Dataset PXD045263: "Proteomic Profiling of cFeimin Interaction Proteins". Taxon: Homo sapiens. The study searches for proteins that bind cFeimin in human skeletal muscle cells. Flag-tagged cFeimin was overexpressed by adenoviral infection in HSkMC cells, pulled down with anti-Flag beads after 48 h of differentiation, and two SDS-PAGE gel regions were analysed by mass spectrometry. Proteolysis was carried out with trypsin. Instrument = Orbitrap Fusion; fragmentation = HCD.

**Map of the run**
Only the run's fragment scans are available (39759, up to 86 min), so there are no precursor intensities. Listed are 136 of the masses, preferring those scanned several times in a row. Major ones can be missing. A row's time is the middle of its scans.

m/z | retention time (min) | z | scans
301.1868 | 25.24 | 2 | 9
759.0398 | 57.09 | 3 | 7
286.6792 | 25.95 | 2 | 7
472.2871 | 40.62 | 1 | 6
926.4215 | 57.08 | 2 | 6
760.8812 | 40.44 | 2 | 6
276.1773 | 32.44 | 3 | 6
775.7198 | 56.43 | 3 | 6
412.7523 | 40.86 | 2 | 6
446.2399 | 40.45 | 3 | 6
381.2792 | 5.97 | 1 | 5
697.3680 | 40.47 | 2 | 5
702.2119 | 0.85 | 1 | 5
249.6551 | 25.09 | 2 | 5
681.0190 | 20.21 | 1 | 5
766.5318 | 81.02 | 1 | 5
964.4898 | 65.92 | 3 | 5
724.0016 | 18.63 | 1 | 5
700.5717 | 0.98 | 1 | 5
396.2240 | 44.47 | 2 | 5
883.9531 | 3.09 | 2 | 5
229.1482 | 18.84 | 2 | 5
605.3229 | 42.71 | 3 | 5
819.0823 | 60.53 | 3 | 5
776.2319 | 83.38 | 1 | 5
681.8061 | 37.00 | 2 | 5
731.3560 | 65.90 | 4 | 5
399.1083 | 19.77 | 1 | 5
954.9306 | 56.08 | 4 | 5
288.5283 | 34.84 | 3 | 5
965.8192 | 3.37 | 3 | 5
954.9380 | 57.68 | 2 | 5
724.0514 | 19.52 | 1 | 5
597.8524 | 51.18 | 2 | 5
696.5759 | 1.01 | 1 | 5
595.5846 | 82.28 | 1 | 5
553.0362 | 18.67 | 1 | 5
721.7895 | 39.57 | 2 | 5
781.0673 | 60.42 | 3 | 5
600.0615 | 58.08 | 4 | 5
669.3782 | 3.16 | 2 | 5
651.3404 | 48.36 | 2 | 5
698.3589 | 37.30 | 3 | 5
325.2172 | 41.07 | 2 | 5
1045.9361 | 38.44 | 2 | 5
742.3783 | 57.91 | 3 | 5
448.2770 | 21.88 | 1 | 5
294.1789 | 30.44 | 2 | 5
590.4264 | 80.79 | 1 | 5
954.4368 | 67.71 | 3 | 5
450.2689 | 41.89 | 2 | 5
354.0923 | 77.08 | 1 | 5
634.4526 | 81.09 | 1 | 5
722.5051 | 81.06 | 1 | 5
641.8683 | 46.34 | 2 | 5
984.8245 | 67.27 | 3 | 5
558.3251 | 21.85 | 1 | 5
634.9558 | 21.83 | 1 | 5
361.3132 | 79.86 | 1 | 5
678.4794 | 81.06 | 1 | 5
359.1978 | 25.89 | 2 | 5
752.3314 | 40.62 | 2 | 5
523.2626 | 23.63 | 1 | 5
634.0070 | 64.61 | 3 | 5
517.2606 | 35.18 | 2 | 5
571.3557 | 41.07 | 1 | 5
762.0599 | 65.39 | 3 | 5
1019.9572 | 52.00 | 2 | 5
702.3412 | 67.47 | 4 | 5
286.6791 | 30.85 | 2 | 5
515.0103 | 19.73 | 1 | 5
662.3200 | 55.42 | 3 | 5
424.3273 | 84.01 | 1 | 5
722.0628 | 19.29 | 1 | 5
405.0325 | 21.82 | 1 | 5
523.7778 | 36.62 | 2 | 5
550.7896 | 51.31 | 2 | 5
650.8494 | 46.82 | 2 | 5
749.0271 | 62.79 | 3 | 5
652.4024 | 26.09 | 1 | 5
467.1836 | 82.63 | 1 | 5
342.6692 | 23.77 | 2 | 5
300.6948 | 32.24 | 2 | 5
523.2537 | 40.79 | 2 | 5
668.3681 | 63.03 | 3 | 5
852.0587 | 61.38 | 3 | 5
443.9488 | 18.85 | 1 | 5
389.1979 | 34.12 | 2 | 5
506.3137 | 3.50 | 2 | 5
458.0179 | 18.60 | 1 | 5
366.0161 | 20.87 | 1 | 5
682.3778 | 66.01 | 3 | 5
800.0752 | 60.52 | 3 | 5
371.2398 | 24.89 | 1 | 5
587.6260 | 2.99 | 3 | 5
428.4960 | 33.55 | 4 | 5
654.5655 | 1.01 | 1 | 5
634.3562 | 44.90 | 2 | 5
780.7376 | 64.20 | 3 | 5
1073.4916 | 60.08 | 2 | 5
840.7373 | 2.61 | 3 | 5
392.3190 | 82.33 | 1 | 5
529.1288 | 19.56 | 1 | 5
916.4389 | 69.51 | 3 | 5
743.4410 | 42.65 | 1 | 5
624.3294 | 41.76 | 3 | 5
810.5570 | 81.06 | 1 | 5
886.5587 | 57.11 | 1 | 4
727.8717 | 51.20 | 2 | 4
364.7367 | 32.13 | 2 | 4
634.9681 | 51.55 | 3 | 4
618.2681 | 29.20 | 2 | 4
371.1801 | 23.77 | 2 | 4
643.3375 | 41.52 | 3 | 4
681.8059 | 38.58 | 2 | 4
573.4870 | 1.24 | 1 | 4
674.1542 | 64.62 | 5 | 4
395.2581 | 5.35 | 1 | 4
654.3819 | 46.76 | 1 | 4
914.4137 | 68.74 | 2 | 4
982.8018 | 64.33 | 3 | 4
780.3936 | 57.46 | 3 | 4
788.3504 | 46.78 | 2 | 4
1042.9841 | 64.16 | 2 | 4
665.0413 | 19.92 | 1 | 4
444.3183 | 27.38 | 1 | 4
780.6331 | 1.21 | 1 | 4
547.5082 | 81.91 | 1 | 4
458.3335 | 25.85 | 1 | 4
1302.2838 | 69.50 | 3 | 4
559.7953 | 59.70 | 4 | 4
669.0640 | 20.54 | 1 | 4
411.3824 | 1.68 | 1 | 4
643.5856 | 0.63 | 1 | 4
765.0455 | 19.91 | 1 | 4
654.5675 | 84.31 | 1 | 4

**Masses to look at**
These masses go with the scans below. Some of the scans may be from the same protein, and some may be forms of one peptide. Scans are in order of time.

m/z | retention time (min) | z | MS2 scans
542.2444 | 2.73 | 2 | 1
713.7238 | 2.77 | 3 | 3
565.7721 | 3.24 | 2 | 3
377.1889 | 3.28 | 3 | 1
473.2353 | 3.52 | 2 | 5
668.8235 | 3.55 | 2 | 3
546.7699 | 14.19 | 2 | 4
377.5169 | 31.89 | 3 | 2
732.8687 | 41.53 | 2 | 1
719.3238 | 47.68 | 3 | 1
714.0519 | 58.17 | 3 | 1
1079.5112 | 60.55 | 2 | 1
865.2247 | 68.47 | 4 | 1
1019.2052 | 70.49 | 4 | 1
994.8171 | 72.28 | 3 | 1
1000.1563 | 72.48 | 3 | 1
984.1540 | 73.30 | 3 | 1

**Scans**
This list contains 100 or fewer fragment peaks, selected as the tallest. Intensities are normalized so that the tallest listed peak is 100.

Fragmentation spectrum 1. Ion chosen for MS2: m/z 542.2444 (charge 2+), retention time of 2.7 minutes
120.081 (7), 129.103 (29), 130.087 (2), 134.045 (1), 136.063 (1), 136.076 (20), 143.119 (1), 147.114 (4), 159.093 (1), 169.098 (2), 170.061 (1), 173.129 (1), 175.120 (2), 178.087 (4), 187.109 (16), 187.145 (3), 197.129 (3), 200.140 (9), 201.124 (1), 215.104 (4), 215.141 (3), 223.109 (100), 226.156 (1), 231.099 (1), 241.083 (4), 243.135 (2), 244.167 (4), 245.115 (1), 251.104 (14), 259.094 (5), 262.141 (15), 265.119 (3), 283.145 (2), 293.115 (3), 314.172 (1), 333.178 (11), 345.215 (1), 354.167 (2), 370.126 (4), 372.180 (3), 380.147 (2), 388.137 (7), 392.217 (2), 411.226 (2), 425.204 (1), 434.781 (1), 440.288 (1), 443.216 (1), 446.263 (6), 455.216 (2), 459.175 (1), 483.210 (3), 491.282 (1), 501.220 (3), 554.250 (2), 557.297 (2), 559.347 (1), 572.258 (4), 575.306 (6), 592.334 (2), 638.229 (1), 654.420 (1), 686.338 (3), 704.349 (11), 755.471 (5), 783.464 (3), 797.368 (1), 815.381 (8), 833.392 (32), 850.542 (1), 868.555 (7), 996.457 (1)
Top candidate: SYEEELAKD (99%)
From: Maltose/maltodextrin-binding periplasmic protein (malE, P0AEX9, Escherichia coli)
Explained peaks: {"134.045": "y(1)+ +D", "262.141": "y(2)+ +K", "333.178": "y(3)+ +A", "446.263": "y(4)+ +L", "575.306": "y(5)+ +E", "704.349": "y(6)+ +E", "833.392": "y(7)+ +E", "996.457": "y(8)+ +Y", "251.104": "b(2)+ +SY", "380.147": "b(3)+ +E", "638.229": "b(5)+ +EE", "245.115": "y(2)-NH3+", "557.297": "y(5)-H2O+", "686.338": "y(6)-H2O+", "815.381": "y(7)-H2O+", "223.109": "a(2)+", "200.140": "int(AK)", "215.141": "int(EL-CO)", "231.099": "int(EE-CO)", "241.083": "int(EE-H2O)", "243.135": "int(EL)", "259.094": "int(EE)", "265.119": "int(YE-CO)", "293.115": "int(YE)", "314.172": "int(ELA)", "354.167": "int(EEL-H2O)", "370.126": "int(EEE-H2O)", "372.180": "int(EEL)", "388.137": "int(EEE)", "443.216": "int(EELA)", "501.220": "int(EEEL)", "136.076": "Y immonium"}

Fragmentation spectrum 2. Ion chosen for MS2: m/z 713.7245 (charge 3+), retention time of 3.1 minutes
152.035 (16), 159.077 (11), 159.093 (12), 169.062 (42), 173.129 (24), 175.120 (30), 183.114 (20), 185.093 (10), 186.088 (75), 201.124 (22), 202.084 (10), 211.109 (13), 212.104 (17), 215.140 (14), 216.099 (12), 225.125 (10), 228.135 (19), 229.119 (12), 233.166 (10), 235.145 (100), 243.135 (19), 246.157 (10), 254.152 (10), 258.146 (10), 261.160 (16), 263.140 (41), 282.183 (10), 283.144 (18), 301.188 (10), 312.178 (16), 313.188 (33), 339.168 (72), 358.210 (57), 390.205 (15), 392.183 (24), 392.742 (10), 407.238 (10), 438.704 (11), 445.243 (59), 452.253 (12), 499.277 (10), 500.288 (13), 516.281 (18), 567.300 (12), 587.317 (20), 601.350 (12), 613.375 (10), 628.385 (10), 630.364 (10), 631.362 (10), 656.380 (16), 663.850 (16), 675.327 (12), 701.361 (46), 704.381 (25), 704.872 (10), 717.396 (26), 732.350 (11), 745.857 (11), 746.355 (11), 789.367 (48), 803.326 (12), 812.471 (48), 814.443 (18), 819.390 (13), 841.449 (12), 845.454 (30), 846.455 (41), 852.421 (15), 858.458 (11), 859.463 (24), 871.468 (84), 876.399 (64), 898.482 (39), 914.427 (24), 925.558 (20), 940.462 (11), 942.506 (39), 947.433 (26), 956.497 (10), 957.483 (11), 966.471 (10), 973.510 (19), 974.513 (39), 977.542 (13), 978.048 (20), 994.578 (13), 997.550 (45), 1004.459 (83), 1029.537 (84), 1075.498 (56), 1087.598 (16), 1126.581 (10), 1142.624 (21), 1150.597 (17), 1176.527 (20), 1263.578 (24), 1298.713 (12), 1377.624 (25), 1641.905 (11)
Top candidate: GQPSKPFVGVLSAGINAASPNK (99%)
From: Maltose/maltodextrin-binding periplasmic protein (malE, P0AEX9, Escherichia coli)
Explained peaks: {"261.160": "y(2)+ +NK", "358.210": "y(3)+ +P", "445.243": "y(4)+ +S", "516.281": "y(5)+ +A", "587.317": "y(6)+ +A", "701.361": "y(7)+ +N", "814.443": "y(8)+ +I", "871.468": "y(9)+ +G", "942.506": "y(10)+ +A", "1029.537": "y(11)+ +S", "1142.624": "y(12)+ +L", "1298.713": "y(14)+ +GV", "1641.905": "y(17)+ +PFV", "977.542": "y(20)++ +PSK", "186.088": "b(2)+ +GQ", "283.144": "b(3)+ +P", "898.482": "b(9)+", "997.550": "b(10)+ +V", "499.277": "b(10)++", "169.062": "b(2)-NH3+", "216.099": "int(SAG)", "313.188": "int(PSK)", "500.288": "int(PFVGV)", "613.375": "int(PFVGVL)", "656.380": "int(PSKPFV)", "978.048": "y(20)++ isotope"}
Likely co-fragmented peptide: YVELFLNSTAGASGGAYEHR, charge 3, m/z 714.68; its peaks: y(1)+ 175.120, b(2)+ 263.140, y(2)+ 312.178, b(3)+ 392.183, y(5)+ 675.327, y(6)+ 732.350, y(7)+ 789.367, y(8)+ 876.399, y(9)+ 947.433, y(10)+ 1004.459, y(11)+ 1075.498, y(13)+ 1263.578, y(14)+ 1377.624

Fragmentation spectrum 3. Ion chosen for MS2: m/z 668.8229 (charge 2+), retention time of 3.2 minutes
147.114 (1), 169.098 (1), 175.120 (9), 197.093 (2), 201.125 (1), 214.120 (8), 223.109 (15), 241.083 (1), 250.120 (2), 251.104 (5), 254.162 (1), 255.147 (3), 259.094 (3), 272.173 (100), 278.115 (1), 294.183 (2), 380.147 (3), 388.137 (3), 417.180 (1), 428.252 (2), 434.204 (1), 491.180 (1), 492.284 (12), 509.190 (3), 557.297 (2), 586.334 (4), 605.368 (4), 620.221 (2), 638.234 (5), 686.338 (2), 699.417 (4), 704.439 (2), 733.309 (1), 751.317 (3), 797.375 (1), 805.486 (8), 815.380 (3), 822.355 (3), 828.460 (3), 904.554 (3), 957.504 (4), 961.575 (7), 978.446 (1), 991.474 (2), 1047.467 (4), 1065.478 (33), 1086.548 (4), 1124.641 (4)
Relative to scan 1, the neutral mass is about 253.16 Da heavier. The peaks in common include that scan's b(2)+, b(3)+ and b(5)+. Moved by the same mass: that scan's y(3)+ to 586.334 (y(5)+ here), y(4)+ to 699.417 (y(6)+ here), y(5)+ to 828.460 (y(7)+ here), y(6)+ to 957.504 (y(8)+ here), y(7)+ to 1086.548 (y(9)+ here).
Top candidate: SYEEELAKDPR (99%)
From: Maltose/maltodextrin-binding periplasmic protein (malE, P0AEX9, Escherichia coli)
Explained peaks: {"175.120": "y(1)+ +R", "272.173": "y(2)+ +P", "586.334": "y(5)+ +AKD", "699.417": "y(6)+ +L", "828.460": "y(7)+ +E", "957.504": "y(8)+ +E", "1086.548": "y(9)+ +E", "251.104": "b(2)+ +SY", "380.147": "b(3)+ +E", "509.190": "b(4)+ +E", "638.234": "b(5)+ +E", "751.317": "b(6)+ +L", "822.355": "b(7)+ +A", "1065.478": "b(9)+ +KD", "254.162": "y(2)-H2O+", "255.147": "y(2)-NH3+", "491.180": "b(4)-H2O+", "620.221": "b(5)-H2O+", "733.309": "b(6)-H2O+", "1047.467": "b(9)-H2O+", "223.109": "a(2)+", "241.083": "int(EE-H2O)", "259.094": "int(EE)", "388.137": "int(EEE)", "428.252": "int(LAKD)"}
Likely co-fragmented peptide: VNYGVTVLPTFK, charge 2, m/z 669.38; its peaks: y(1)+ 147.114, b(2)+ 214.120, y(2)+ 294.183, b(4)+ 434.204, y(4)+ 492.284, y(5)+ 605.368, y(6)+ 704.439, y(7)+ 805.486, y(8)+ 904.554, y(9)+ 961.575, y(10)+ 1124.641

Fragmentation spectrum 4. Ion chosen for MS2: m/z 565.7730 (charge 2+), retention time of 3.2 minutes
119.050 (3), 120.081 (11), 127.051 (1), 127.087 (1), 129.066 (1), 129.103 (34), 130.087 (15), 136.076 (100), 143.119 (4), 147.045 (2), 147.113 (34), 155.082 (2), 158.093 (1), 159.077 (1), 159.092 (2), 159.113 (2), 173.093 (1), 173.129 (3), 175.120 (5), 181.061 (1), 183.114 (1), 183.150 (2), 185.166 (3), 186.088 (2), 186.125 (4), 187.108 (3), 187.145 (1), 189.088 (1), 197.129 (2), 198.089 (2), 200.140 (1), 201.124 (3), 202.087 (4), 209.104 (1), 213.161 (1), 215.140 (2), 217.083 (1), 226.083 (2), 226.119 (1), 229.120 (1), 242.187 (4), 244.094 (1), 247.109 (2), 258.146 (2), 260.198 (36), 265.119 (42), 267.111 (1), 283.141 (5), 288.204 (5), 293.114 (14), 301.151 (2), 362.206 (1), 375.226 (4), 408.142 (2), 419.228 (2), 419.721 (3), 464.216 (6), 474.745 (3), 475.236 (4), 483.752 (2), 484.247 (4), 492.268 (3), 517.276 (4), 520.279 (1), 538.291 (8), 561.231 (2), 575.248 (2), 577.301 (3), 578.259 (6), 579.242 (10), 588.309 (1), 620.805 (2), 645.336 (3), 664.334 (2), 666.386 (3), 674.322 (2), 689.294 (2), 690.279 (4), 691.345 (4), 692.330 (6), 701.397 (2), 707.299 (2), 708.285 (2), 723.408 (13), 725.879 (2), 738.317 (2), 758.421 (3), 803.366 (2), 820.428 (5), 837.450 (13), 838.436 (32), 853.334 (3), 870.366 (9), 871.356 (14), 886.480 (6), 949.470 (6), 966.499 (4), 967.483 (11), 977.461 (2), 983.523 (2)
Top candidate: YEN(+0.98)GKYDIK (99%)
From: Maltose/maltodextrin-binding periplasmic protein (malE, P0AEX9, Escherichia coli)
Explained peaks: {"147.113": "y(1)+ +K", "260.198": "y(2)+ +I", "375.226": "y(3)+ +D", "538.291": "y(4)+ +Y", "666.386": "y(5)+ +K", "723.408": "y(6)+ +G", "362.206": "y(6)++", "838.436": "y(7)+ +N(+0.98)", "419.721": "y(7)++", "967.483": "y(8)+ +E", "484.247": "y(8)++", "293.114": "b(2)+ +YE", "408.142": "b(3)+ +N(+0.98)", "871.356": "b(7)+", "129.103": "y(1)-H2O+", "130.087": "y(1)-NH3+", "242.187": "y(2)-H2O+", "520.279": "y(4)-H2O+", "820.428": "y(7)-H2O+", "949.470": "y(8)-H2O+", "475.236": "y(8)-H2O++", "575.248": "b(5)-H2O+", "738.317": "b(6)-H2O+", "853.334": "b(7)-H2O+", "265.119": "a(2)+", "186.125": "int(GK)", "201.124": "int(DI-CO)", "229.120": "int(DI)", "301.151": "int(N(+0.98)GK)", "464.216": "int(N(+0.98)GKY)", "136.076": "Y immonium"}

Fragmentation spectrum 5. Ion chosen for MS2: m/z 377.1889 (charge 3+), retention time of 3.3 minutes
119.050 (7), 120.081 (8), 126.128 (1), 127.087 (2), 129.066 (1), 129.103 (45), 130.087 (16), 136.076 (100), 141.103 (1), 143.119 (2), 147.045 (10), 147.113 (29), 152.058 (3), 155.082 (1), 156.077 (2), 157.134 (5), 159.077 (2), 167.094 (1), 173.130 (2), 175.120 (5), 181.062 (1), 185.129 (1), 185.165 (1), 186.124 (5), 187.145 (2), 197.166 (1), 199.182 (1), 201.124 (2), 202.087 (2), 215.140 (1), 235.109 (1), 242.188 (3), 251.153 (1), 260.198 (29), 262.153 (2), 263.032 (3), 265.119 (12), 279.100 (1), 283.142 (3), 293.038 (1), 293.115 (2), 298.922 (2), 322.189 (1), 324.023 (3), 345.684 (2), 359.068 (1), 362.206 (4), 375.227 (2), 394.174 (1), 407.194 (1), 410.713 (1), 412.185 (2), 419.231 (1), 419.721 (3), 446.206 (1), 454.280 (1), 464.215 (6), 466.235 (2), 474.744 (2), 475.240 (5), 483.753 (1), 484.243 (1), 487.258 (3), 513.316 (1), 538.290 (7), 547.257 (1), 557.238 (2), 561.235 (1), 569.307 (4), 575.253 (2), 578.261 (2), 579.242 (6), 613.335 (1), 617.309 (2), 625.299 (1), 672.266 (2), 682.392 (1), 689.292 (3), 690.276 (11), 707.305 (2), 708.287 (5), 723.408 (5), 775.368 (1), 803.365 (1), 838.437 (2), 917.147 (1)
Against scan 4, the neutral mass is about 0.99 Da lighter. The peaks in common include scan 4's b(2)+, y(1)+, y(2)+, y(3)+, y(4)+, y(6)+ and y(6)++. Moved by the same mass, divided by the ion's charge: scan 4's y(7)++ to 419.231, y(8)++ to 483.753.
Top candidate: YENGKYDIK (99%)
From: Maltose/maltodextrin-binding periplasmic protein (malE, P0AEX9, Escherichia coli)
Explained peaks: {"147.113": "y(1)+ +K", "260.198": "y(2)+ +I", "375.227": "y(3)+ +D", "538.290": "y(4)+ +Y", "723.408": "y(6)+ +GK", "362.206": "y(6)++", "419.231": "y(7)++ +N", "483.753": "y(8)++ +E", "293.115": "b(2)+ +YE", "129.103": "y(1)-H2O+", "130.087": "y(1)-NH3+", "242.188": "y(2)-H2O+", "410.713": "y(7)-NH3++", "474.744": "y(8)-H2O++", "475.240": "y(8)-NH3++", "575.253": "b(5)-NH3+", "265.119": "a(2)+", "186.124": "int(GK)", "279.100": "int(YD)", "407.194": "int(KYD)", "464.215": "int(GKYD)", "136.076": "Y immonium"}

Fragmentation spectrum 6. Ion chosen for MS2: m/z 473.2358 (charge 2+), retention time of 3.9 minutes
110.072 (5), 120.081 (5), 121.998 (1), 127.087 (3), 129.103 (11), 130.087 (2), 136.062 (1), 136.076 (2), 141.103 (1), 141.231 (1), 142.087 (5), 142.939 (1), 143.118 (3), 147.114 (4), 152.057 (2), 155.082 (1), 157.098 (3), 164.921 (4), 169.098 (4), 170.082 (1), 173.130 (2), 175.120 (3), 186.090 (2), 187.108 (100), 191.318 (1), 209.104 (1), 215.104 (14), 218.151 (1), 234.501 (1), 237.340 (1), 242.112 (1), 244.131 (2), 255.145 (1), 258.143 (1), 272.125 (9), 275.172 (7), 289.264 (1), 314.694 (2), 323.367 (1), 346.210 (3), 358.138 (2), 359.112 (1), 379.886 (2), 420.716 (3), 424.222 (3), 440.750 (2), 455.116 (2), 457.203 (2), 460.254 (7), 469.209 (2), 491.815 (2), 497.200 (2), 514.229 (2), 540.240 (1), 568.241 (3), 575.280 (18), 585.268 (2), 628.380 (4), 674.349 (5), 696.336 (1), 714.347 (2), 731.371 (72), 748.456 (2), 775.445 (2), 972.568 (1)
Top candidate: DVGVDNAGAK (99%)
From: Maltose/maltodextrin-binding periplasmic protein (malE, P0AEX9, Escherichia coli)
Explained peaks: {"147.114": "y(1)+ +K", "218.151": "y(2)+ +A", "275.172": "y(3)+ +G", "346.210": "y(4)+ +A", "460.254": "y(5)+ +N", "575.280": "y(6)+ +D", "674.349": "y(7)+ +V", "731.371": "y(8)+ +G", "215.104": "b(2)+ +DV", "272.125": "b(3)+ +G", "129.103": "y(1)-H2O+", "130.087": "y(1)-NH3+", "258.143": "y(3)-NH3+", "714.347": "y(8)-NH3+", "187.108": "a(2)+", "244.131": "a(3)+", "157.098": "int(VG)", "186.090": "int(NA)", "358.138": "int(DNAG)"}

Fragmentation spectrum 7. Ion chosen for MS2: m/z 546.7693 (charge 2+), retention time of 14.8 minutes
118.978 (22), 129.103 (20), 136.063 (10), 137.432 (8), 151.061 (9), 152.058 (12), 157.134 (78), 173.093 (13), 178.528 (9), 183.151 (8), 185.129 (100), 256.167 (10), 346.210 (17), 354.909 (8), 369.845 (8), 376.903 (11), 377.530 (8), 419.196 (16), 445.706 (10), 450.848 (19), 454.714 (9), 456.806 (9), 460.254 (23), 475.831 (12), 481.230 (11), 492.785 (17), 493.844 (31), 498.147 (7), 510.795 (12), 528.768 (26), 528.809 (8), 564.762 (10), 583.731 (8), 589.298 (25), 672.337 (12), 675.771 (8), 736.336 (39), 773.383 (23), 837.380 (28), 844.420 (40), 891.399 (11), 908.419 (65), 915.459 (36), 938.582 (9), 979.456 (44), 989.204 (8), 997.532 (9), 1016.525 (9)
Top candidate: IAATM(+15.99)ENAQK (99%)
From: Maltose/maltodextrin-binding periplasmic protein (malE, P0AEX9, Escherichia coli)
Explained peaks: {"346.210": "y(3)+ +AQK", "460.254": "y(4)+ +N", "589.298": "y(5)+ +E", "736.336": "y(6)+ +M(+15.99)", "837.380": "y(7)+ +T", "419.196": "y(7)++", "908.419": "y(8)+ +A", "454.714": "y(8)++", "979.456": "y(9)+ +A", "185.129": "b(2)+ +IA", "256.167": "b(3)+ +A", "129.103": "y(1)-H2O+", "672.337": "y(6)-CH4SO+", "773.383": "y(7)-CH4SO+", "844.420": "y(8)-CH4SO+", "891.399": "y(8)-NH3+", "445.706": "y(8)-H2O++", "915.459": "y(9)-CH4SO+", "481.230": "y(9)-H2O++", "157.134": "a(2)+", "173.093": "int(AT)"}

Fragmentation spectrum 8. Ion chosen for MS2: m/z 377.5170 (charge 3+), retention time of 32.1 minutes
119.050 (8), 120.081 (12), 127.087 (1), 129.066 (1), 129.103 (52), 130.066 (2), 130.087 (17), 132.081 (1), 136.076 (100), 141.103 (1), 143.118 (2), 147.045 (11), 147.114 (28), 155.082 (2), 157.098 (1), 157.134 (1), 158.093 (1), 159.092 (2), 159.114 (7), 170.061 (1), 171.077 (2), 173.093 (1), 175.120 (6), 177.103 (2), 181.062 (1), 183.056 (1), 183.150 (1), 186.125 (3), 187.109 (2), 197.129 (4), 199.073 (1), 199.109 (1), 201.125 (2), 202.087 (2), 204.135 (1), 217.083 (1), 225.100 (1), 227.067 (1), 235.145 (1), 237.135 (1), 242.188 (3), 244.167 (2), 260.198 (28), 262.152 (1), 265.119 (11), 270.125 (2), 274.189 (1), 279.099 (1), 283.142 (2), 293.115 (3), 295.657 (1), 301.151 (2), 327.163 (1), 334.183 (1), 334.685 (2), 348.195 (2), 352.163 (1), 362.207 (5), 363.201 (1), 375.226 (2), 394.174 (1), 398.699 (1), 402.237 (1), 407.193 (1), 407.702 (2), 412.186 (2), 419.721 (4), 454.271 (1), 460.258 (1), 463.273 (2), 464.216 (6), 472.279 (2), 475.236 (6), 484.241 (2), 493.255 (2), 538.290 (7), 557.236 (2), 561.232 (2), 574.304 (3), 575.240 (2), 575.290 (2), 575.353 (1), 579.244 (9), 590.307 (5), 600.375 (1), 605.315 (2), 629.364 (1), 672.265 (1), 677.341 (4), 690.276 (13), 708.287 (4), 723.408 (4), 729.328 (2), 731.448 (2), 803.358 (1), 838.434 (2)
The same neutral mass as scan 4, in a different charge state, but 29 min later. The peaks in common include that scan's y(2)+, y(3)+, y(4)+, y(6)+, y(6)++, y(7)+, y(7)++ and y(8)++.
Top candidate: YEN(+0.98)GKYDIK (99%)
From: Maltose/maltodextrin-binding periplasmic protein (malE, P0AEX9, Escherichia coli)
Explained peaks: {"147.114": "y(1)+ +K", "260.198": "y(2)+ +I", "375.226": "y(3)+ +D", "538.290": "y(4)+ +Y", "723.408": "y(6)+ +GK", "362.207": "y(6)++", "838.434": "y(7)+ +N(+0.98)", "419.721": "y(7)++", "484.241": "y(8)++ +E", "293.115": "b(2)+ +YE", "129.103": "y(1)-H2O+", "130.087": "y(1)-NH3+", "242.188": "y(2)-H2O+", "475.236": "y(8)-H2O++", "265.119": "a(2)+", "186.125": "int(GK)", "279.099": "int(YD)", "301.151": "int(N(+0.98)GK)", "407.193": "int(KYD)", "464.216": "int(N(+0.98)GKY)", "136.076": "Y immonium"}

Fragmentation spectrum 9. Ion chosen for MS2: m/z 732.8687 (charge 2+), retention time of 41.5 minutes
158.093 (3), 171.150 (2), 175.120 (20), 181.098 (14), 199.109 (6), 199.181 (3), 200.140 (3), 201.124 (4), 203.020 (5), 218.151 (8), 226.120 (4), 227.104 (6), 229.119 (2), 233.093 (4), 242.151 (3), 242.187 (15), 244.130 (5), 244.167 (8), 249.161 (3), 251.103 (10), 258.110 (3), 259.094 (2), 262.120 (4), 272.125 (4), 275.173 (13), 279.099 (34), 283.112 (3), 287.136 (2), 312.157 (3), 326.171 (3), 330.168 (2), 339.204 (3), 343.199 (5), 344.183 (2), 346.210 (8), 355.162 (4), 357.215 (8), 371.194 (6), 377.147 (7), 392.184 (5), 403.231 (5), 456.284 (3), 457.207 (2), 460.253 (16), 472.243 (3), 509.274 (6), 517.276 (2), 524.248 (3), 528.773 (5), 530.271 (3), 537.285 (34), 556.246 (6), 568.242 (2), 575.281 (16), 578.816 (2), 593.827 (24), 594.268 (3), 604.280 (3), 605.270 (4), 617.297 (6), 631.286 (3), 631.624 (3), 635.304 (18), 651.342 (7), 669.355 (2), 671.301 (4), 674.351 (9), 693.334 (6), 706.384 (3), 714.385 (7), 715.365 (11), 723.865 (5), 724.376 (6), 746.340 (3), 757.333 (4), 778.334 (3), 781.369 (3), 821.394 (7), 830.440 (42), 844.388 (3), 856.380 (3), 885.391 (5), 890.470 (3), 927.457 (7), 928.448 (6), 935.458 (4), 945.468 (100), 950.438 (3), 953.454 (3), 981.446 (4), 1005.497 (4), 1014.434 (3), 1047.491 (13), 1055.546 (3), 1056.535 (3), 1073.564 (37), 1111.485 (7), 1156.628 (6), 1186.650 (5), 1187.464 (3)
Compared with scan 6, this peptide measures about 519.27 Da heavier. The peaks in common include scan 6's y(2)+, y(3)+, y(4)+, y(5)+, y(6)+ and y(7)+.
Top candidate: YDIKDVGVDNAGAK (99%)
From: Maltose/maltodextrin-binding periplasmic protein (malE, P0AEX9, Escherichia coli)
Explained peaks: {"218.151": "y(2)+ +AK", "275.173": "y(3)+ +G", "346.210": "y(4)+ +A", "460.253": "y(5)+ +N", "575.281": "y(6)+ +D", "674.351": "y(7)+ +V", "830.440": "y(9)+ +VG", "945.468": "y(10)+ +D", "1073.564": "y(11)+ +K", "537.285": "y(11)++", "1186.650": "y(12)+ +I", "593.827": "y(12)++", "651.342": "y(13)++ +D", "279.099": "b(2)+ +YD", "392.184": "b(3)+ +I", "635.304": "b(5)+ +KD", "890.470": "b(8)+ +VGV", "1005.497": "b(9)+ +D", "200.140": "y(2)-H2O+", "201.124": "y(2)-NH3+", "927.457": "y(10)-H2O+", "928.448": "y(10)-NH3+", "1055.546": "y(11)-H2O+", "1056.535": "y(11)-NH3+", "528.773": "y(11)-NH3++", "617.297": "b(5)-H2O+", "251.103": "a(2)+", "723.865": "parent-H2O++", "229.119": "int(DI)", "242.187": "int(IK)", "244.130": "int(KD)", "272.125": "int(DVG)", "343.199": "int(KDV)", "357.215": "int(DIK)", "371.194": "int(DVGV)", "456.284": "int(IKDV)", "472.243": "int(DIKD)"}

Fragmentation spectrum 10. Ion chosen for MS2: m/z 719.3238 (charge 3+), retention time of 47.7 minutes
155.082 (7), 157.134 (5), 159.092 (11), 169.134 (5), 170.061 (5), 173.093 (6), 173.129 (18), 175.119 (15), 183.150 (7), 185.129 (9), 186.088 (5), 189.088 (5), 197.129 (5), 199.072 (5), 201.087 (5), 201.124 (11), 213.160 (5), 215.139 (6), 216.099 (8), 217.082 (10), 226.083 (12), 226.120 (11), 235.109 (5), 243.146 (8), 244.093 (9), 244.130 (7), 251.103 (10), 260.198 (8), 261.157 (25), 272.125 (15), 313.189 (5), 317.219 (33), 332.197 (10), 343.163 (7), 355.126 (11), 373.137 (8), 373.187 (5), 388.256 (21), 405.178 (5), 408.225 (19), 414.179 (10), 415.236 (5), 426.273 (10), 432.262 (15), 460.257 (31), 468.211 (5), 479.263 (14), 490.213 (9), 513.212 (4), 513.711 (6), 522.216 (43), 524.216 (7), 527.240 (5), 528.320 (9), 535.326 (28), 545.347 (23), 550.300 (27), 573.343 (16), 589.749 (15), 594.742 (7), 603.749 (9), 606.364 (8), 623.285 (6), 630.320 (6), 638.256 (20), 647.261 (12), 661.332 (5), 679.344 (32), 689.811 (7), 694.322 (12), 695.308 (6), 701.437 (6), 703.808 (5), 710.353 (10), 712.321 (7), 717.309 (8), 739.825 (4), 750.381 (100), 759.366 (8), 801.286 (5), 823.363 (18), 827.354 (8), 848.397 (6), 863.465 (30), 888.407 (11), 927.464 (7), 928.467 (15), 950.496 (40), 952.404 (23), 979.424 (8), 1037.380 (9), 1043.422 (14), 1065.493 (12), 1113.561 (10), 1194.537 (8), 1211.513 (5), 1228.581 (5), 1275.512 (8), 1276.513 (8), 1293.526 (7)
Top candidate: NKHM(+15.99)NADTDYSIAEAAFNK (90%)
From: Maltose/maltodextrin-binding periplasmic protein (malE, P0AEX9, Escherichia coli)
Explained peaks: {"261.157": "y(2)+ +NK", "408.225": "y(3)+ +F", "479.263": "y(4)+ +A", "550.300": "y(5)+ +A", "679.344": "y(6)+ +E", "750.381": "y(7)+ +A", "863.465": "y(8)+ +I", "950.496": "y(9)+ +S", "1113.561": "y(10)+ +Y", "1228.581": "y(11)+ +D", "243.146": "b(2)+ +NK", "527.240": "b(4)+ +HM(+15.99)", "712.321": "b(6)+ +NA", "827.354": "b(7)+ +D", "414.179": "b(7)++", "1043.422": "b(9)+ +TD", "522.216": "b(9)++", "603.749": "b(10)++ +Y", "1293.526": "b(11)+ +S", "647.261": "b(11)++", "703.808": "b(12)++ +I", "244.130": "y(2)-NH3+", "661.332": "y(6)-H2O+", "226.120": "b(2)-NH3+", "405.178": "b(7)-H2O++", "979.424": "b(9)-CH4SO+", "513.212": "b(9)-H2O++", "594.742": "b(10)-H2O++", "1275.512": "b(11)-H2O+", "638.256": "b(11)-H2O++", "157.134": "int(IA-CO)", "173.093": "int(AE-CO)", "173.129": "int(SI-CO)", "185.129": "int(IA)", "186.088": "int(NA)", "189.088": "int(DT-CO)", "199.072": "int(DT-H2O)", "201.087": "int(AE)", "201.124": "int(SI)", "217.082": "int(DT)", "251.103": "int(YS)", "272.125": "int(AEA)", "343.163": "int(AEAA)", "1276.513": "b(11)-H2O+ isotope"}

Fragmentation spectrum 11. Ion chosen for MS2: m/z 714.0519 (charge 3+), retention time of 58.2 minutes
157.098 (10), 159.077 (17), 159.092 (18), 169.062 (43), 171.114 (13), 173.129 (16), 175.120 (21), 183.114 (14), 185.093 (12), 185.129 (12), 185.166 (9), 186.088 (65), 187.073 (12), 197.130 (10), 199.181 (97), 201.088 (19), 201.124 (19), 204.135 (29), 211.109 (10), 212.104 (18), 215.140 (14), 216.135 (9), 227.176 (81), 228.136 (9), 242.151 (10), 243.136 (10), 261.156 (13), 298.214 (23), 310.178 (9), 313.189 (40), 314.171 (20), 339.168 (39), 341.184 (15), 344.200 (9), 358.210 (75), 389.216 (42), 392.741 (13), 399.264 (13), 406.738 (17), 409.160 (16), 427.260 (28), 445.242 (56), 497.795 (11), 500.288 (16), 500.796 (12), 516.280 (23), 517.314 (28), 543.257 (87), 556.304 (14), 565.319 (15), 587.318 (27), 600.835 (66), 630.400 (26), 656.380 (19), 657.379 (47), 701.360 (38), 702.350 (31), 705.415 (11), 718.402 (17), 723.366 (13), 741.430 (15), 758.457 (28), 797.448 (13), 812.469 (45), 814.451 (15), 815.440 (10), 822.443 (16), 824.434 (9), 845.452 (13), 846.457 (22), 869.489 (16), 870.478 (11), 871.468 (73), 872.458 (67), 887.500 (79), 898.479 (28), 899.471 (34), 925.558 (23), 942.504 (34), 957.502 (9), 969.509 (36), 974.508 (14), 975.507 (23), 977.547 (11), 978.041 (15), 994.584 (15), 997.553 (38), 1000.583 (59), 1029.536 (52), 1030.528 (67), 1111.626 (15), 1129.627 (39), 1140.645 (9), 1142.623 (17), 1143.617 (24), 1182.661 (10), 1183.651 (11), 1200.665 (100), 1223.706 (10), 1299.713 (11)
Top candidate: GQPSKPFVGVLSAGINAASPNK via the M+1 peak (70%)
From: Maltose/maltodextrin-binding periplasmic protein (malE, P0AEX9, Escherichia coli), if the peptide is right
Explained peaks: {"261.156": "y(2)+ +NK", "358.210": "y(3)+ +P", "445.242": "y(4)+ +S", "516.280": "y(5)+ +A", "587.318": "y(6)+ +A", "701.360": "y(7)+ +N", "814.451": "y(8)+ +I", "871.468": "y(9)+ +G", "942.504": "y(10)+ +A", "1029.536": "y(11)+ +S", "1142.623": "y(12)+ +L", "977.547": "y(20)++", "186.088": "b(2)+ +GQ", "898.479": "b(9)+", "997.553": "b(10)+ +V", "341.184": "y(3)-NH3+", "169.062": "b(2)-NH3+", "824.434": "b(8)-NH3+", "242.151": "int(AGI)", "313.189": "int(PSK)", "344.200": "int(PFV)", "500.288": "int(PFVGV)", "656.380": "int(PSKPFV)", "657.379": "int(PSKPFV) isotope", "978.041": "y(20)++ isotope", "1143.617": "y(12)+ isotope"}

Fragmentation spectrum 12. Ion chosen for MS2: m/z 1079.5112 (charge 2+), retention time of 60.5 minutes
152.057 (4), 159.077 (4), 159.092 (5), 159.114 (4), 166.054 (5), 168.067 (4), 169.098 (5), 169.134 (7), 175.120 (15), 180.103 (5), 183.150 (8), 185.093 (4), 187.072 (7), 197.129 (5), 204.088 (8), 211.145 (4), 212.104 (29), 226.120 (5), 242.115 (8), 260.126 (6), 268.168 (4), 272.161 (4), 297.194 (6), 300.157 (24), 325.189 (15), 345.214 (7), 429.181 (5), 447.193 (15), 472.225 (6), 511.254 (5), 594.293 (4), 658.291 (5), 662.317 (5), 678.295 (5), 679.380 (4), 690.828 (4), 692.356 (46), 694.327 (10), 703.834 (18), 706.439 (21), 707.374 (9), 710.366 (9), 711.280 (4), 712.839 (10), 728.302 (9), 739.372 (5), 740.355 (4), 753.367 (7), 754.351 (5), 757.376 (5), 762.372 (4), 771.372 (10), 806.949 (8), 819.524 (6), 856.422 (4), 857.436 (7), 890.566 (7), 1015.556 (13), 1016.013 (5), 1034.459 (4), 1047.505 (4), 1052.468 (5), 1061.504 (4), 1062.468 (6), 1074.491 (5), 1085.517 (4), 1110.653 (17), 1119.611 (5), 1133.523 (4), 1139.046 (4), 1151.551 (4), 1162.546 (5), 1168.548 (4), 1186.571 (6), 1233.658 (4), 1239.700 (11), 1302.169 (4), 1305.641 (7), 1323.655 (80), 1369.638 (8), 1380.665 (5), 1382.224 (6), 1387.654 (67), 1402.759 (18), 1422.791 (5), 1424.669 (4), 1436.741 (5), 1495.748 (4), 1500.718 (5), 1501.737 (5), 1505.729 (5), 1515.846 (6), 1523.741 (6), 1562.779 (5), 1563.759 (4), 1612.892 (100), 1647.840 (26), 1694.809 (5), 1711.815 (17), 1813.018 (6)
Top candidate: GEIM(+15.99)PNIPQM(+31.99)SAFWYAVR (25%); or GEIM(+15.99)PNIPQMSAFW(+31.99)YAVR (15%)
From: Maltose/maltodextrin-binding periplasmic protein (malE, P0AEX9, Escherichia coli), if the peptide is right
Explained peaks, assuming the first: {"175.120": "y(1)+ +R", "1162.546": "y(9)+", "1387.654": "y(11)+ +PQ", "694.327": "y(11)++", "856.422": "y(14)++ +PNI", "187.072": "b(2)+ +GE", "300.157": "b(3)+ +I", "447.193": "b(4)+ +M(+15.99)", "658.291": "b(6)+ +PN", "771.372": "b(7)+ +I", "1369.638": "y(11)-H2O+", "1694.809": "y(14)-NH3+", "429.181": "b(4)-H2O+", "594.293": "b(6)-CH4SO+", "707.374": "b(7)-CH4SO+", "753.367": "b(7)-H2O+", "754.351": "b(7)-NH3+", "159.077": "a(2)+", "272.161": "a(3)+", "325.189": "int(PNI)", "472.225": "int(IM(+15.99)PN)", "159.092": "W immonium"}

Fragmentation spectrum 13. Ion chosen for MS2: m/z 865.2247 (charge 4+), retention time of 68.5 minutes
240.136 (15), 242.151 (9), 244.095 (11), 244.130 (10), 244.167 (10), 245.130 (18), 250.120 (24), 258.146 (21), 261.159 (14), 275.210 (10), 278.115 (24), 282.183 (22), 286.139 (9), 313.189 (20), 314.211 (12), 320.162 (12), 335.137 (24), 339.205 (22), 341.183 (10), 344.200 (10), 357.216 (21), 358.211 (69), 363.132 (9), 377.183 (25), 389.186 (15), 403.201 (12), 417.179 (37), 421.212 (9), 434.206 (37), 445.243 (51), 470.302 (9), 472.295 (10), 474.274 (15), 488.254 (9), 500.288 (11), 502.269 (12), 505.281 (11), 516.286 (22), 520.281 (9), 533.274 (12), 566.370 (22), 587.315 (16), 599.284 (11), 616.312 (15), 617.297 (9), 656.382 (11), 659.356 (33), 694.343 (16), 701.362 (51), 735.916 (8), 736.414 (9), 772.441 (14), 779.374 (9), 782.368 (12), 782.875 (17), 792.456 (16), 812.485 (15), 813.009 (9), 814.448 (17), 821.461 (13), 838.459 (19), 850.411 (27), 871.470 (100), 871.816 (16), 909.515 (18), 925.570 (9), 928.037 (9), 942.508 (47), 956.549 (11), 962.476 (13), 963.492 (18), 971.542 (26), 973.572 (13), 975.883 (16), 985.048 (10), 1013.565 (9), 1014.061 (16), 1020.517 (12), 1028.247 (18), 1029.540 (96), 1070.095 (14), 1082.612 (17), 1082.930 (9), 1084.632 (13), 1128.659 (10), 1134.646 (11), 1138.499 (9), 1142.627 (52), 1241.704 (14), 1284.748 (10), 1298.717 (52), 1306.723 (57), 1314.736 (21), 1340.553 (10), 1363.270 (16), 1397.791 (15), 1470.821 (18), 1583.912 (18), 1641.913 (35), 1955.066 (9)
Against scan 2, the neutral mass is about 1318.72 Da heavier. The peaks in common include that scan's y(7)+, y(8)+, y(9)+, y(10)+, y(11)+, y(12)+, y(14)+ and y(17)+.
Top candidate: VNYGVTVLPTFKGQPSKPFVGVLSAGINAASPNK (99%)
From: Maltose/maltodextrin-binding periplasmic protein (malE, P0AEX9, Escherichia coli)
Explained peaks: {"261.159": "y(2)+ +NK", "358.211": "y(3)+ +P", "445.243": "y(4)+ +S", "516.286": "y(5)+ +A", "587.315": "y(6)+ +A", "701.362": "y(7)+ +N", "814.448": "y(8)+ +I", "871.470": "y(9)+ +G", "942.508": "y(10)+ +A", "1029.540": "y(11)+ +S", "1142.627": "y(12)+ +L", "1241.704": "y(13)+ +V", "1298.717": "y(14)+ +G", "1397.791": "y(15)+ +V", "1641.913": "y(17)+ +PF", "821.461": "y(17)++", "1070.095": "y(22)++", "1306.723": "y(26)++", "1363.270": "y(27)++ +L", "975.883": "y(29)+++ +TV", "377.183": "b(3)+ +VNY", "434.206": "b(4)+ +G", "533.274": "b(5)+ +V", "244.130": "y(2)-NH3+", "341.183": "y(3)-NH3+", "417.179": "b(4)-NH3+", "616.312": "b(6)-H2O+", "617.297": "b(6)-NH3+", "505.281": "a(5)+", "240.136": "int(GVT-H2O)", "242.151": "int(AGI)", "245.130": "int(PF)", "250.120": "int(NY-CO)", "258.146": "int(GVT)", "278.115": "int(NY)", "313.189": "int(PSK)", "314.211": "int(TVL)", "320.162": "int(YGV)", "335.137": "int(NYG)", "344.200": "int(PFV)", "357.216": "int(GVTV)", "421.212": "int(YGVT)", "472.295": "int(KPFV)", "474.274": "int(PTFK)", "500.288": "int(PFVGV)", "656.382": "int(PSKPFV)", "659.356": "int(PTFKGQ)"}

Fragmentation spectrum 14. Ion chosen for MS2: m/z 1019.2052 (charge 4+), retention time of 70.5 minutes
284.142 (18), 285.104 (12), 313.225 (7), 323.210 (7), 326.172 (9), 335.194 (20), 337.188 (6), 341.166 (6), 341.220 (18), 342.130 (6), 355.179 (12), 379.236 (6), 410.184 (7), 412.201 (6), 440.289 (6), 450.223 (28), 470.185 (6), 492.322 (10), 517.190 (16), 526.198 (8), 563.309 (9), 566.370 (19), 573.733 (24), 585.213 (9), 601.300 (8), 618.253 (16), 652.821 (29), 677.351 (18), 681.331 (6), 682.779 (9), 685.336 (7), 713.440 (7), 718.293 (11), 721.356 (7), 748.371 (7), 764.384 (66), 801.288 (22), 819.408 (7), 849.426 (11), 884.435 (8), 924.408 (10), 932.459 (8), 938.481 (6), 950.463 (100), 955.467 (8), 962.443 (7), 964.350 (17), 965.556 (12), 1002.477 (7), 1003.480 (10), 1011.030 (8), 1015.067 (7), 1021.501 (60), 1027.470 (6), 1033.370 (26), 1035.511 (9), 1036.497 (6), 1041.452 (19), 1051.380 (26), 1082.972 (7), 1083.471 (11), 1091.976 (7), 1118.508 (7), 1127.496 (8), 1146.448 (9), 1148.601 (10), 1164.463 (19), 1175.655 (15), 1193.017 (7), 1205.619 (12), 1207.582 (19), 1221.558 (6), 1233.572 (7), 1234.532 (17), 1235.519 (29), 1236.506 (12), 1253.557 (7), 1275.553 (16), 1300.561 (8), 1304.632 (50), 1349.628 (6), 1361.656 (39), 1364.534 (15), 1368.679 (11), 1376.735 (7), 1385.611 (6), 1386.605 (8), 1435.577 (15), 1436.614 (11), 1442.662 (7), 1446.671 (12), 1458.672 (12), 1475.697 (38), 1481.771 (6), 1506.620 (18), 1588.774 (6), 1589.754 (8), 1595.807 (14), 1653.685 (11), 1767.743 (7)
Top candidate: HM(+15.99)NADTDYSIAEAAFNKGETAMTINGPWAWSNIDTSK (90%)
From: Maltose/maltodextrin-binding periplasmic protein (malE, P0AEX9, Escherichia coli)
Explained peaks: {"335.194": "y(3)+ +TSK", "450.223": "y(4)+ +D", "563.309": "y(5)+ +I", "677.351": "y(6)+ +N", "764.384": "y(7)+ +S", "950.463": "y(8)+ +W", "1021.501": "y(9)+ +A", "1207.582": "y(10)+ +W", "1304.632": "y(11)+ +P", "652.821": "y(11)++", "1361.656": "y(12)+ +G", "681.331": "y(12)++", "1475.697": "y(13)+ +N", "1588.774": "y(14)+ +I", "285.104": "b(2)+ +HM(+15.99)", "470.185": "b(4)+ +NA", "585.213": "b(5)+ +D", "801.288": "b(7)+ +TD", "964.350": "b(8)+ +Y", "1051.380": "b(9)+ +S", "526.198": "b(9)++", "1164.463": "b(10)+ +I", "618.253": "b(11)++ +A", "682.779": "b(12)++ +E", "1435.577": "b(13)+ +A", "718.293": "b(13)++", "1506.620": "b(14)+ +A", "1653.685": "b(15)+ +F", "1767.743": "b(16)+ +N", "1041.452": "b(19)++ +KGE", "1091.976": "b(20)++ +T", "1127.496": "b(21)++ +A", "1193.017": "b(22)++ +M", "1385.611": "b(26)++", "932.459": "y(8)-H2O+", "1458.672": "y(13)-NH3+", "1033.370": "b(9)-H2O+", "517.190": "b(9)-H2O++", "1146.448": "b(10)-H2O+", "573.733": "b(10)-H2O++", "1082.972": "b(20)-H2O++", "1083.471": "b(20)-NH3++", "1234.532": "b(23)-H2O++", "284.142": "int(PW)", "355.179": "int(PWA)", "412.201": "int(GPWA)"}

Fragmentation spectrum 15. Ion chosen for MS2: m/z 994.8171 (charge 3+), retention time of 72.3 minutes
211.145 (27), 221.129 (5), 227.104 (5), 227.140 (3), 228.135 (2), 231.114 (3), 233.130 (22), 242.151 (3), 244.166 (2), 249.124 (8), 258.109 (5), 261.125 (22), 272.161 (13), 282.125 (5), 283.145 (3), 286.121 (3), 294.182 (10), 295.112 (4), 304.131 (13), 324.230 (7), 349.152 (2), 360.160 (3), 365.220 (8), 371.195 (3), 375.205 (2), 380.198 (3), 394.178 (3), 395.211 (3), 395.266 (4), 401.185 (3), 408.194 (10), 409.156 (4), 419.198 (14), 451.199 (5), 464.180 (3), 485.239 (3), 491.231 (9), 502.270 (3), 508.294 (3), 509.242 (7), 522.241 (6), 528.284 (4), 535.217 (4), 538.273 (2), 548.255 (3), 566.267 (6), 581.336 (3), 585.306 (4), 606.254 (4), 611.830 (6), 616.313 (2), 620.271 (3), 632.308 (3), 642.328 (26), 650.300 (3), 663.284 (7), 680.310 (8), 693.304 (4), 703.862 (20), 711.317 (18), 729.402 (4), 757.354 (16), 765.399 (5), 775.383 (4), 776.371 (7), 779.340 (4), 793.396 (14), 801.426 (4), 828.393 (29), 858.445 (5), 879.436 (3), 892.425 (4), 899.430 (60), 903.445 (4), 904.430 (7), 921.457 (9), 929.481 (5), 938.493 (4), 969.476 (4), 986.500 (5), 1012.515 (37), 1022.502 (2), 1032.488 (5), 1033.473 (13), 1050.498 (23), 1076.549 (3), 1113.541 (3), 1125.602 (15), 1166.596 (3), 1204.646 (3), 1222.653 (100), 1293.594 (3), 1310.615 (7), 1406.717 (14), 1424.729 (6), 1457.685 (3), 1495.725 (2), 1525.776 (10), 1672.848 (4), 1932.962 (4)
Top candidate: SALM(+15.99)FNLQEPYFTW(+15.99)PLIAADGGYAFK (90%)
From: Maltose/maltodextrin-binding periplasmic protein (malE, P0AEX9, Escherichia coli)
Explained peaks: {"294.182": "y(2)+ +FK", "365.220": "y(3)+ +A", "528.284": "y(4)+ +Y", "585.306": "y(5)+ +G", "642.328": "y(6)+ +G", "757.354": "y(7)+ +D", "828.393": "y(8)+ +A", "899.430": "y(9)+ +A", "1012.515": "y(10)+ +I", "1125.602": "y(11)+ +L", "1222.653": "y(12)+ +P", "611.830": "y(12)++", "1424.729": "y(13)+ +W(+15.99)", "1525.776": "y(14)+ +T", "1672.848": "y(15)+ +F", "1932.962": "y(17)+ +PY", "272.161": "b(3)+ +SAL", "419.198": "b(4)+ +M(+15.99)", "566.267": "b(5)+ +F", "680.310": "b(6)+ +N", "793.396": "b(7)+ +L", "921.457": "b(8)+ +Q", "1050.498": "b(9)+ +E", "1310.615": "b(11)+ +PY", "1457.685": "b(12)+ +F", "1204.646": "y(12)-H2O+", "1406.717": "y(13)-H2O+", "703.862": "y(13)-H2O++", "1022.502": "y(18)-H2O++", "401.185": "b(4)-H2O+", "502.270": "b(5)-CH4SO+", "548.255": "b(5)-H2O+", "616.313": "b(6)-CH4SO+", "663.284": "b(6)-NH3+", "729.402": "b(7)-CH4SO+", "775.383": "b(7)-H2O+", "776.371": "b(7)-NH3+", "903.445": "b(8)-H2O+", "904.430": "b(8)-NH3+", "986.500": "b(9)-CH4SO+", "1032.488": "b(9)-H2O+", "1033.473": "b(9)-NH3+", "1293.594": "b(11)-NH3+", "244.166": "a(3)+", "538.273": "a(5)+", "765.399": "a(7)+", "211.145": "int(PL)", "221.129": "int(FT-CO)", "227.104": "int(EP)", "228.135": "int(NL)", "231.114": "int(FT-H2O)", "233.130": "int(PY-CO)", "242.151": "int(LQ)", "249.124": "int(FT)", "258.109": "int(QE)", "261.125": "int(PY)", "286.121": "int(TW(+15.99)-H2O)", "295.112": "int(M(+15.99)F)", "304.131": "int(TW(+15.99))", "324.230": "int(PLI)", "349.152": "int(GGYA)", "371.195": "int(LQE)", "375.205": "int(FNL)", "395.266": "int(PLIA)", "408.194": "int(LM(+15.99)F)", "409.156": "int(M(+15.99)FN)", "451.199": "int(FTW(+15.99))", "485.239": "int(NLQE)", "509.242": "int(PYFT)", "522.241": "int(LM(+15.99)FN)", "581.336": "int(PLIAAD)", "711.317": "int(PYFTW(+15.99))"}

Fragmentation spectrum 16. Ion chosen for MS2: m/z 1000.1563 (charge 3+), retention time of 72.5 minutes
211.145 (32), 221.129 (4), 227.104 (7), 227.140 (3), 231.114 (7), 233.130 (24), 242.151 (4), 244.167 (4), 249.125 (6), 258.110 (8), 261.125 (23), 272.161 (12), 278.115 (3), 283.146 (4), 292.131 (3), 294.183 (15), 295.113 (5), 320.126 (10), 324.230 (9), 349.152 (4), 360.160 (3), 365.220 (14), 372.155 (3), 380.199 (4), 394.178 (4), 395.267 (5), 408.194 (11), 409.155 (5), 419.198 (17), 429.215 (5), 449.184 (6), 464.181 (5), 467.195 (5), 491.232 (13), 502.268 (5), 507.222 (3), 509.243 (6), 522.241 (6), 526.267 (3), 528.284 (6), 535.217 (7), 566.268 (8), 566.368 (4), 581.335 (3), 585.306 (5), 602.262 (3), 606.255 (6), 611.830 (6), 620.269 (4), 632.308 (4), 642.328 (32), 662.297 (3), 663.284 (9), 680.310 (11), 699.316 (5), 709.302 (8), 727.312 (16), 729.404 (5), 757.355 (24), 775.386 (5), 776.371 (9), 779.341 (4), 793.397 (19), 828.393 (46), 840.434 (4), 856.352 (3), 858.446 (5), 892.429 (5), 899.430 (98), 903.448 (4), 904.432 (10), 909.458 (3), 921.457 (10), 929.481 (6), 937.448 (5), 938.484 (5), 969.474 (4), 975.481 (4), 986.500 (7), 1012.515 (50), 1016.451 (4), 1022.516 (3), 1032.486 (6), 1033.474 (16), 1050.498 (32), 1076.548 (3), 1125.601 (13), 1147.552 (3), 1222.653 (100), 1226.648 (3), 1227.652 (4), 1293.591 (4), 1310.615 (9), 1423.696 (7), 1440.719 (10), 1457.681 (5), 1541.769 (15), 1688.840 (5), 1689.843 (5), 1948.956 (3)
Compared with scan 15, the neutral mass is about 16.02 Da heavier. The peaks in common include that scan's y(6)+, y(7)+, y(8)+, y(9)+, y(10)+, y(11)+, y(12)+ and y(12)++. Shifted by that mass: that scan's y(13)+ to 1440.719, y(14)+ to 1541.769, y(15)+ to 1688.840, y(17)+ to 1948.956.
Top candidate: SALM(+15.99)FNLQEPYFTW(+31.99)PLIAADGGYAFK (90%)
From: Maltose/maltodextrin-binding periplasmic protein (malE, P0AEX9, Escherichia coli)
Explained peaks: {"294.183": "y(2)+ +FK", "365.220": "y(3)+ +A", "528.284": "y(4)+ +Y", "585.306": "y(5)+ +G", "642.328": "y(6)+ +G", "757.355": "y(7)+ +D", "828.393": "y(8)+ +A", "899.430": "y(9)+ +A", "1012.515": "y(10)+ +I", "1125.601": "y(11)+ +L", "1222.653": "y(12)+ +P", "611.830": "y(12)++", "1440.719": "y(13)+ +W(+31.99)", "1541.769": "y(14)+ +T", "1688.840": "y(15)+ +F", "1948.956": "y(17)+ +PY", "272.161": "b(3)+ +SAL", "419.198": "b(4)+ +M(+15.99)", "566.268": "b(5)+ +F", "680.310": "b(6)+ +N", "793.397": "b(7)+ +L", "921.457": "b(8)+ +Q", "1050.498": "b(9)+ +E", "1147.552": "b(10)+ +P", "1310.615": "b(11)+ +Y", "1457.681": "b(12)+ +F", "1423.696": "y(13)-NH3+", "502.268": "b(5)-CH4SO+", "662.297": "b(6)-H2O+", "663.284": "b(6)-NH3+", "775.386": "b(7)-H2O+", "776.371": "b(7)-NH3+", "903.448": "b(8)-H2O+", "904.432": "b(8)-NH3+", "986.500": "b(9)-CH4SO+", "1032.486": "b(9)-H2O+", "1033.474": "b(9)-NH3+", "1293.591": "b(11)-NH3+", "244.167": "a(3)+", "211.145": "int(PL)", "221.129": "int(FT-CO)", "227.104": "int(EP)", "231.114": "int(FT-H2O)", "233.130": "int(PY-CO)", "242.151": "int(LQ)", "249.125": "int(FT)", "258.110": "int(QE)", "261.125": "int(PY)", "278.115": "int(GGY)", "292.131": "int(GYA)", "295.113": "int(M(+15.99)F)", "320.126": "int(TW(+31.99))", "324.230": "int(PLI)", "349.152": "int(GGYA)", "395.267": "int(PLIA)", "408.194": "int(LM(+15.99)F)", "409.155": "int(M(+15.99)FN)", "429.215": "int(W(+31.99)PL)", "449.184": "int(FTW(+31.99)-H2O)", "467.195": "int(FTW(+31.99))", "509.243": "int(PYFT)", "522.241": "int(LM(+15.99)FN)", "581.335": "int(PLIAAD)", "727.312": "int(PYFTW(+31.99))", "1689.843": "y(15)+ isotope"}

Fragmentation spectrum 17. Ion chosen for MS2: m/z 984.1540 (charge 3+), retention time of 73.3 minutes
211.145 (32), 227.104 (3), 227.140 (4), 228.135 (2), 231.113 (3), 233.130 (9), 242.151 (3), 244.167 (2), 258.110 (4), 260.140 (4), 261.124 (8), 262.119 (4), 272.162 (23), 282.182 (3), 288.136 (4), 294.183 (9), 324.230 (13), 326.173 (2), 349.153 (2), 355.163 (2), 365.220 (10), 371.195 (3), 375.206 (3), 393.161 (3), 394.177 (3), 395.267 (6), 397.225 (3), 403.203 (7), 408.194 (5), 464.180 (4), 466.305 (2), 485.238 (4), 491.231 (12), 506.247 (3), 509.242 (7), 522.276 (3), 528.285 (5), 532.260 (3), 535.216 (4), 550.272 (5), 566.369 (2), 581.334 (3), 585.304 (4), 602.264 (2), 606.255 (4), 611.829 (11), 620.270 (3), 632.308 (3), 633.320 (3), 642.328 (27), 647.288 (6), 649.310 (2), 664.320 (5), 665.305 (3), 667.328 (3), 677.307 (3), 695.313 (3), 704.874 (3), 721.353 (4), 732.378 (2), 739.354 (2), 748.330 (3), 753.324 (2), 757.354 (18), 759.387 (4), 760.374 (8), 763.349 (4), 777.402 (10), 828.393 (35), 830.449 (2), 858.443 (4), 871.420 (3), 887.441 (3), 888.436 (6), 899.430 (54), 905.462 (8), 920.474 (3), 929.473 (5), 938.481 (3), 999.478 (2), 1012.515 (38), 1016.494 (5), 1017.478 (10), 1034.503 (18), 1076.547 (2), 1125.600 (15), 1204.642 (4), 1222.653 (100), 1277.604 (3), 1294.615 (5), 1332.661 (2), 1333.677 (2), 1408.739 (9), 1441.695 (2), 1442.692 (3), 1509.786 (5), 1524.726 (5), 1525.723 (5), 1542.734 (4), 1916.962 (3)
Against scan 15, this peptide measures about 31.99 Da lighter. Recurring here: scan 15's y(6)+, y(7)+, y(8)+, y(9)+, y(10)+, y(11)+, y(12)+ and y(12)++.
Top candidate: SALMFNLQEPYFTWPLIAADGGYAFK (99%)
From: Maltose/maltodextrin-binding periplasmic protein (malE, P0AEX9, Escherichia coli)
Explained peaks: {"294.183": "y(2)+ +FK", "365.220": "y(3)+ +A", "528.285": "y(4)+ +Y", "585.304": "y(5)+ +G", "642.328": "y(6)+ +G", "757.354": "y(7)+ +D", "828.393": "y(8)+ +A", "899.430": "y(9)+ +A", "1012.515": "y(10)+ +I", "1125.600": "y(11)+ +L", "1222.653": "y(12)+ +P", "611.829": "y(12)++", "1408.739": "y(13)+ +W", "704.874": "y(13)++", "1509.786": "y(14)+ +T", "1916.962": "y(17)+ +PYF", "272.162": "b(3)+ +SAL", "403.203": "b(4)+ +M", "550.272": "b(5)+ +F", "664.320": "b(6)+ +N", "777.402": "b(7)+ +L", "905.462": "b(8)+ +Q", "1034.503": "b(9)+ +E", "1294.615": "b(11)+ +PY", "1441.695": "b(12)+ +F", "1542.734": "b(13)+ +T", "1204.642": "y(12)-H2O+", "532.260": "b(5)-H2O+", "647.288": "b(6)-NH3+", "759.387": "b(7)-H2O+", "760.374": "b(7)-NH3+", "887.441": "b(8)-H2O+", "888.436": "b(8)-NH3+", "1016.494": "b(9)-H2O+", "1017.478": "b(9)-NH3+", "1277.604": "b(11)-NH3+", "1524.726": "b(13)-H2O+", "1525.723": "b(13)-NH3+", "244.167": "a(3)+", "375.206": "a(4)+", "522.276": "a(5)+", "211.145": "int(PL)", "227.104": "int(EP)", "228.135": "int(NL)", "233.130": "int(PY-CO)", "242.151": "int(LQ)", "258.110": "int(QE)", "260.140": "int(TW-CO)", "261.124": "int(PY)", "262.119": "int(FN)", "288.136": "int(TW)", "324.230": "int(PLI)", "349.153": "int(GGYA)", "355.163": "int(QEP)", "371.195": "int(LQE)", "393.161": "int(MFN)", "395.267": "int(PLIA)", "397.225": "int(WPL)", "408.194": "int(PYF)", "466.305": "int(PLIAA)", "485.238": "int(NLQE)", "506.247": "int(LMFN)", "509.242": "int(PYFT)", "581.334": "int(PLIAAD)", "1442.692": "b(12)+ isotope"}

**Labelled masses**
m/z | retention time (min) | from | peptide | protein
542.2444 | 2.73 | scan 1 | SYEEELAKD | malE
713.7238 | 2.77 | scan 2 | GQPSKPFVGVLSAGINAASPNK | malE
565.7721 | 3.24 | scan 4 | YEN(+0.98)GKYDIK | malE
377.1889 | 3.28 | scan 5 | YENGKYDIK | malE
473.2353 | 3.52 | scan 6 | DVGVDNAGAK | malE
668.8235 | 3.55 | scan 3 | SYEEELAKDPR | malE
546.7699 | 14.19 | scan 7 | IAATM(+15.99)ENAQK | malE
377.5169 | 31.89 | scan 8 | YEN(+0.98)GKYDIK | malE
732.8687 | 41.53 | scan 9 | YDIKDVGVDNAGAK | malE
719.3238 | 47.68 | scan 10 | NKHM(+15.99)NADTDYSIAEAAFNK | malE
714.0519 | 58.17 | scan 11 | GQPSKPFVGVLSAGINAASPNK via the M+1 peak (uncertain) | malE, if the peptide is right
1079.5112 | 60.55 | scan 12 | GEIM(+15.99)PNIPQM(+31.99)SAFWYAVR (only a guess) | malE, if the peptide is right
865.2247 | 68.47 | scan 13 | VNYGVTVLPTFKGQPSKPFVGVLSAGINAASPNK | malE
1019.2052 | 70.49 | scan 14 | HM(+15.99)NADTDYSIAEAAFNKGETAMTINGPWAWSNIDTSK | malE
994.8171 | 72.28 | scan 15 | SALM(+15.99)FNLQEPYFTW(+15.99)PLIAADGGYAFK | malE
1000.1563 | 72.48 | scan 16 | SALM(+15.99)FNLQEPYFTW(+31.99)PLIAADGGYAFK | malE
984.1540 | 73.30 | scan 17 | SALMFNLQEPYFTWPLIAADGGYAFK | malE

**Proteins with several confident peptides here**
- Scans 1, 2, 3, 4, 5, 6, 7, 8, 9, 10, 13, 14, 15, 16 and 17: 11 peptides of Maltose/maltodextrin-binding periplasmic protein (malE, P0AEX9, Escherichia coli). These scans cover residues 171-215, 227-299 and 332-352 of its 396 residues. Scans 11 and 12 may belong here too.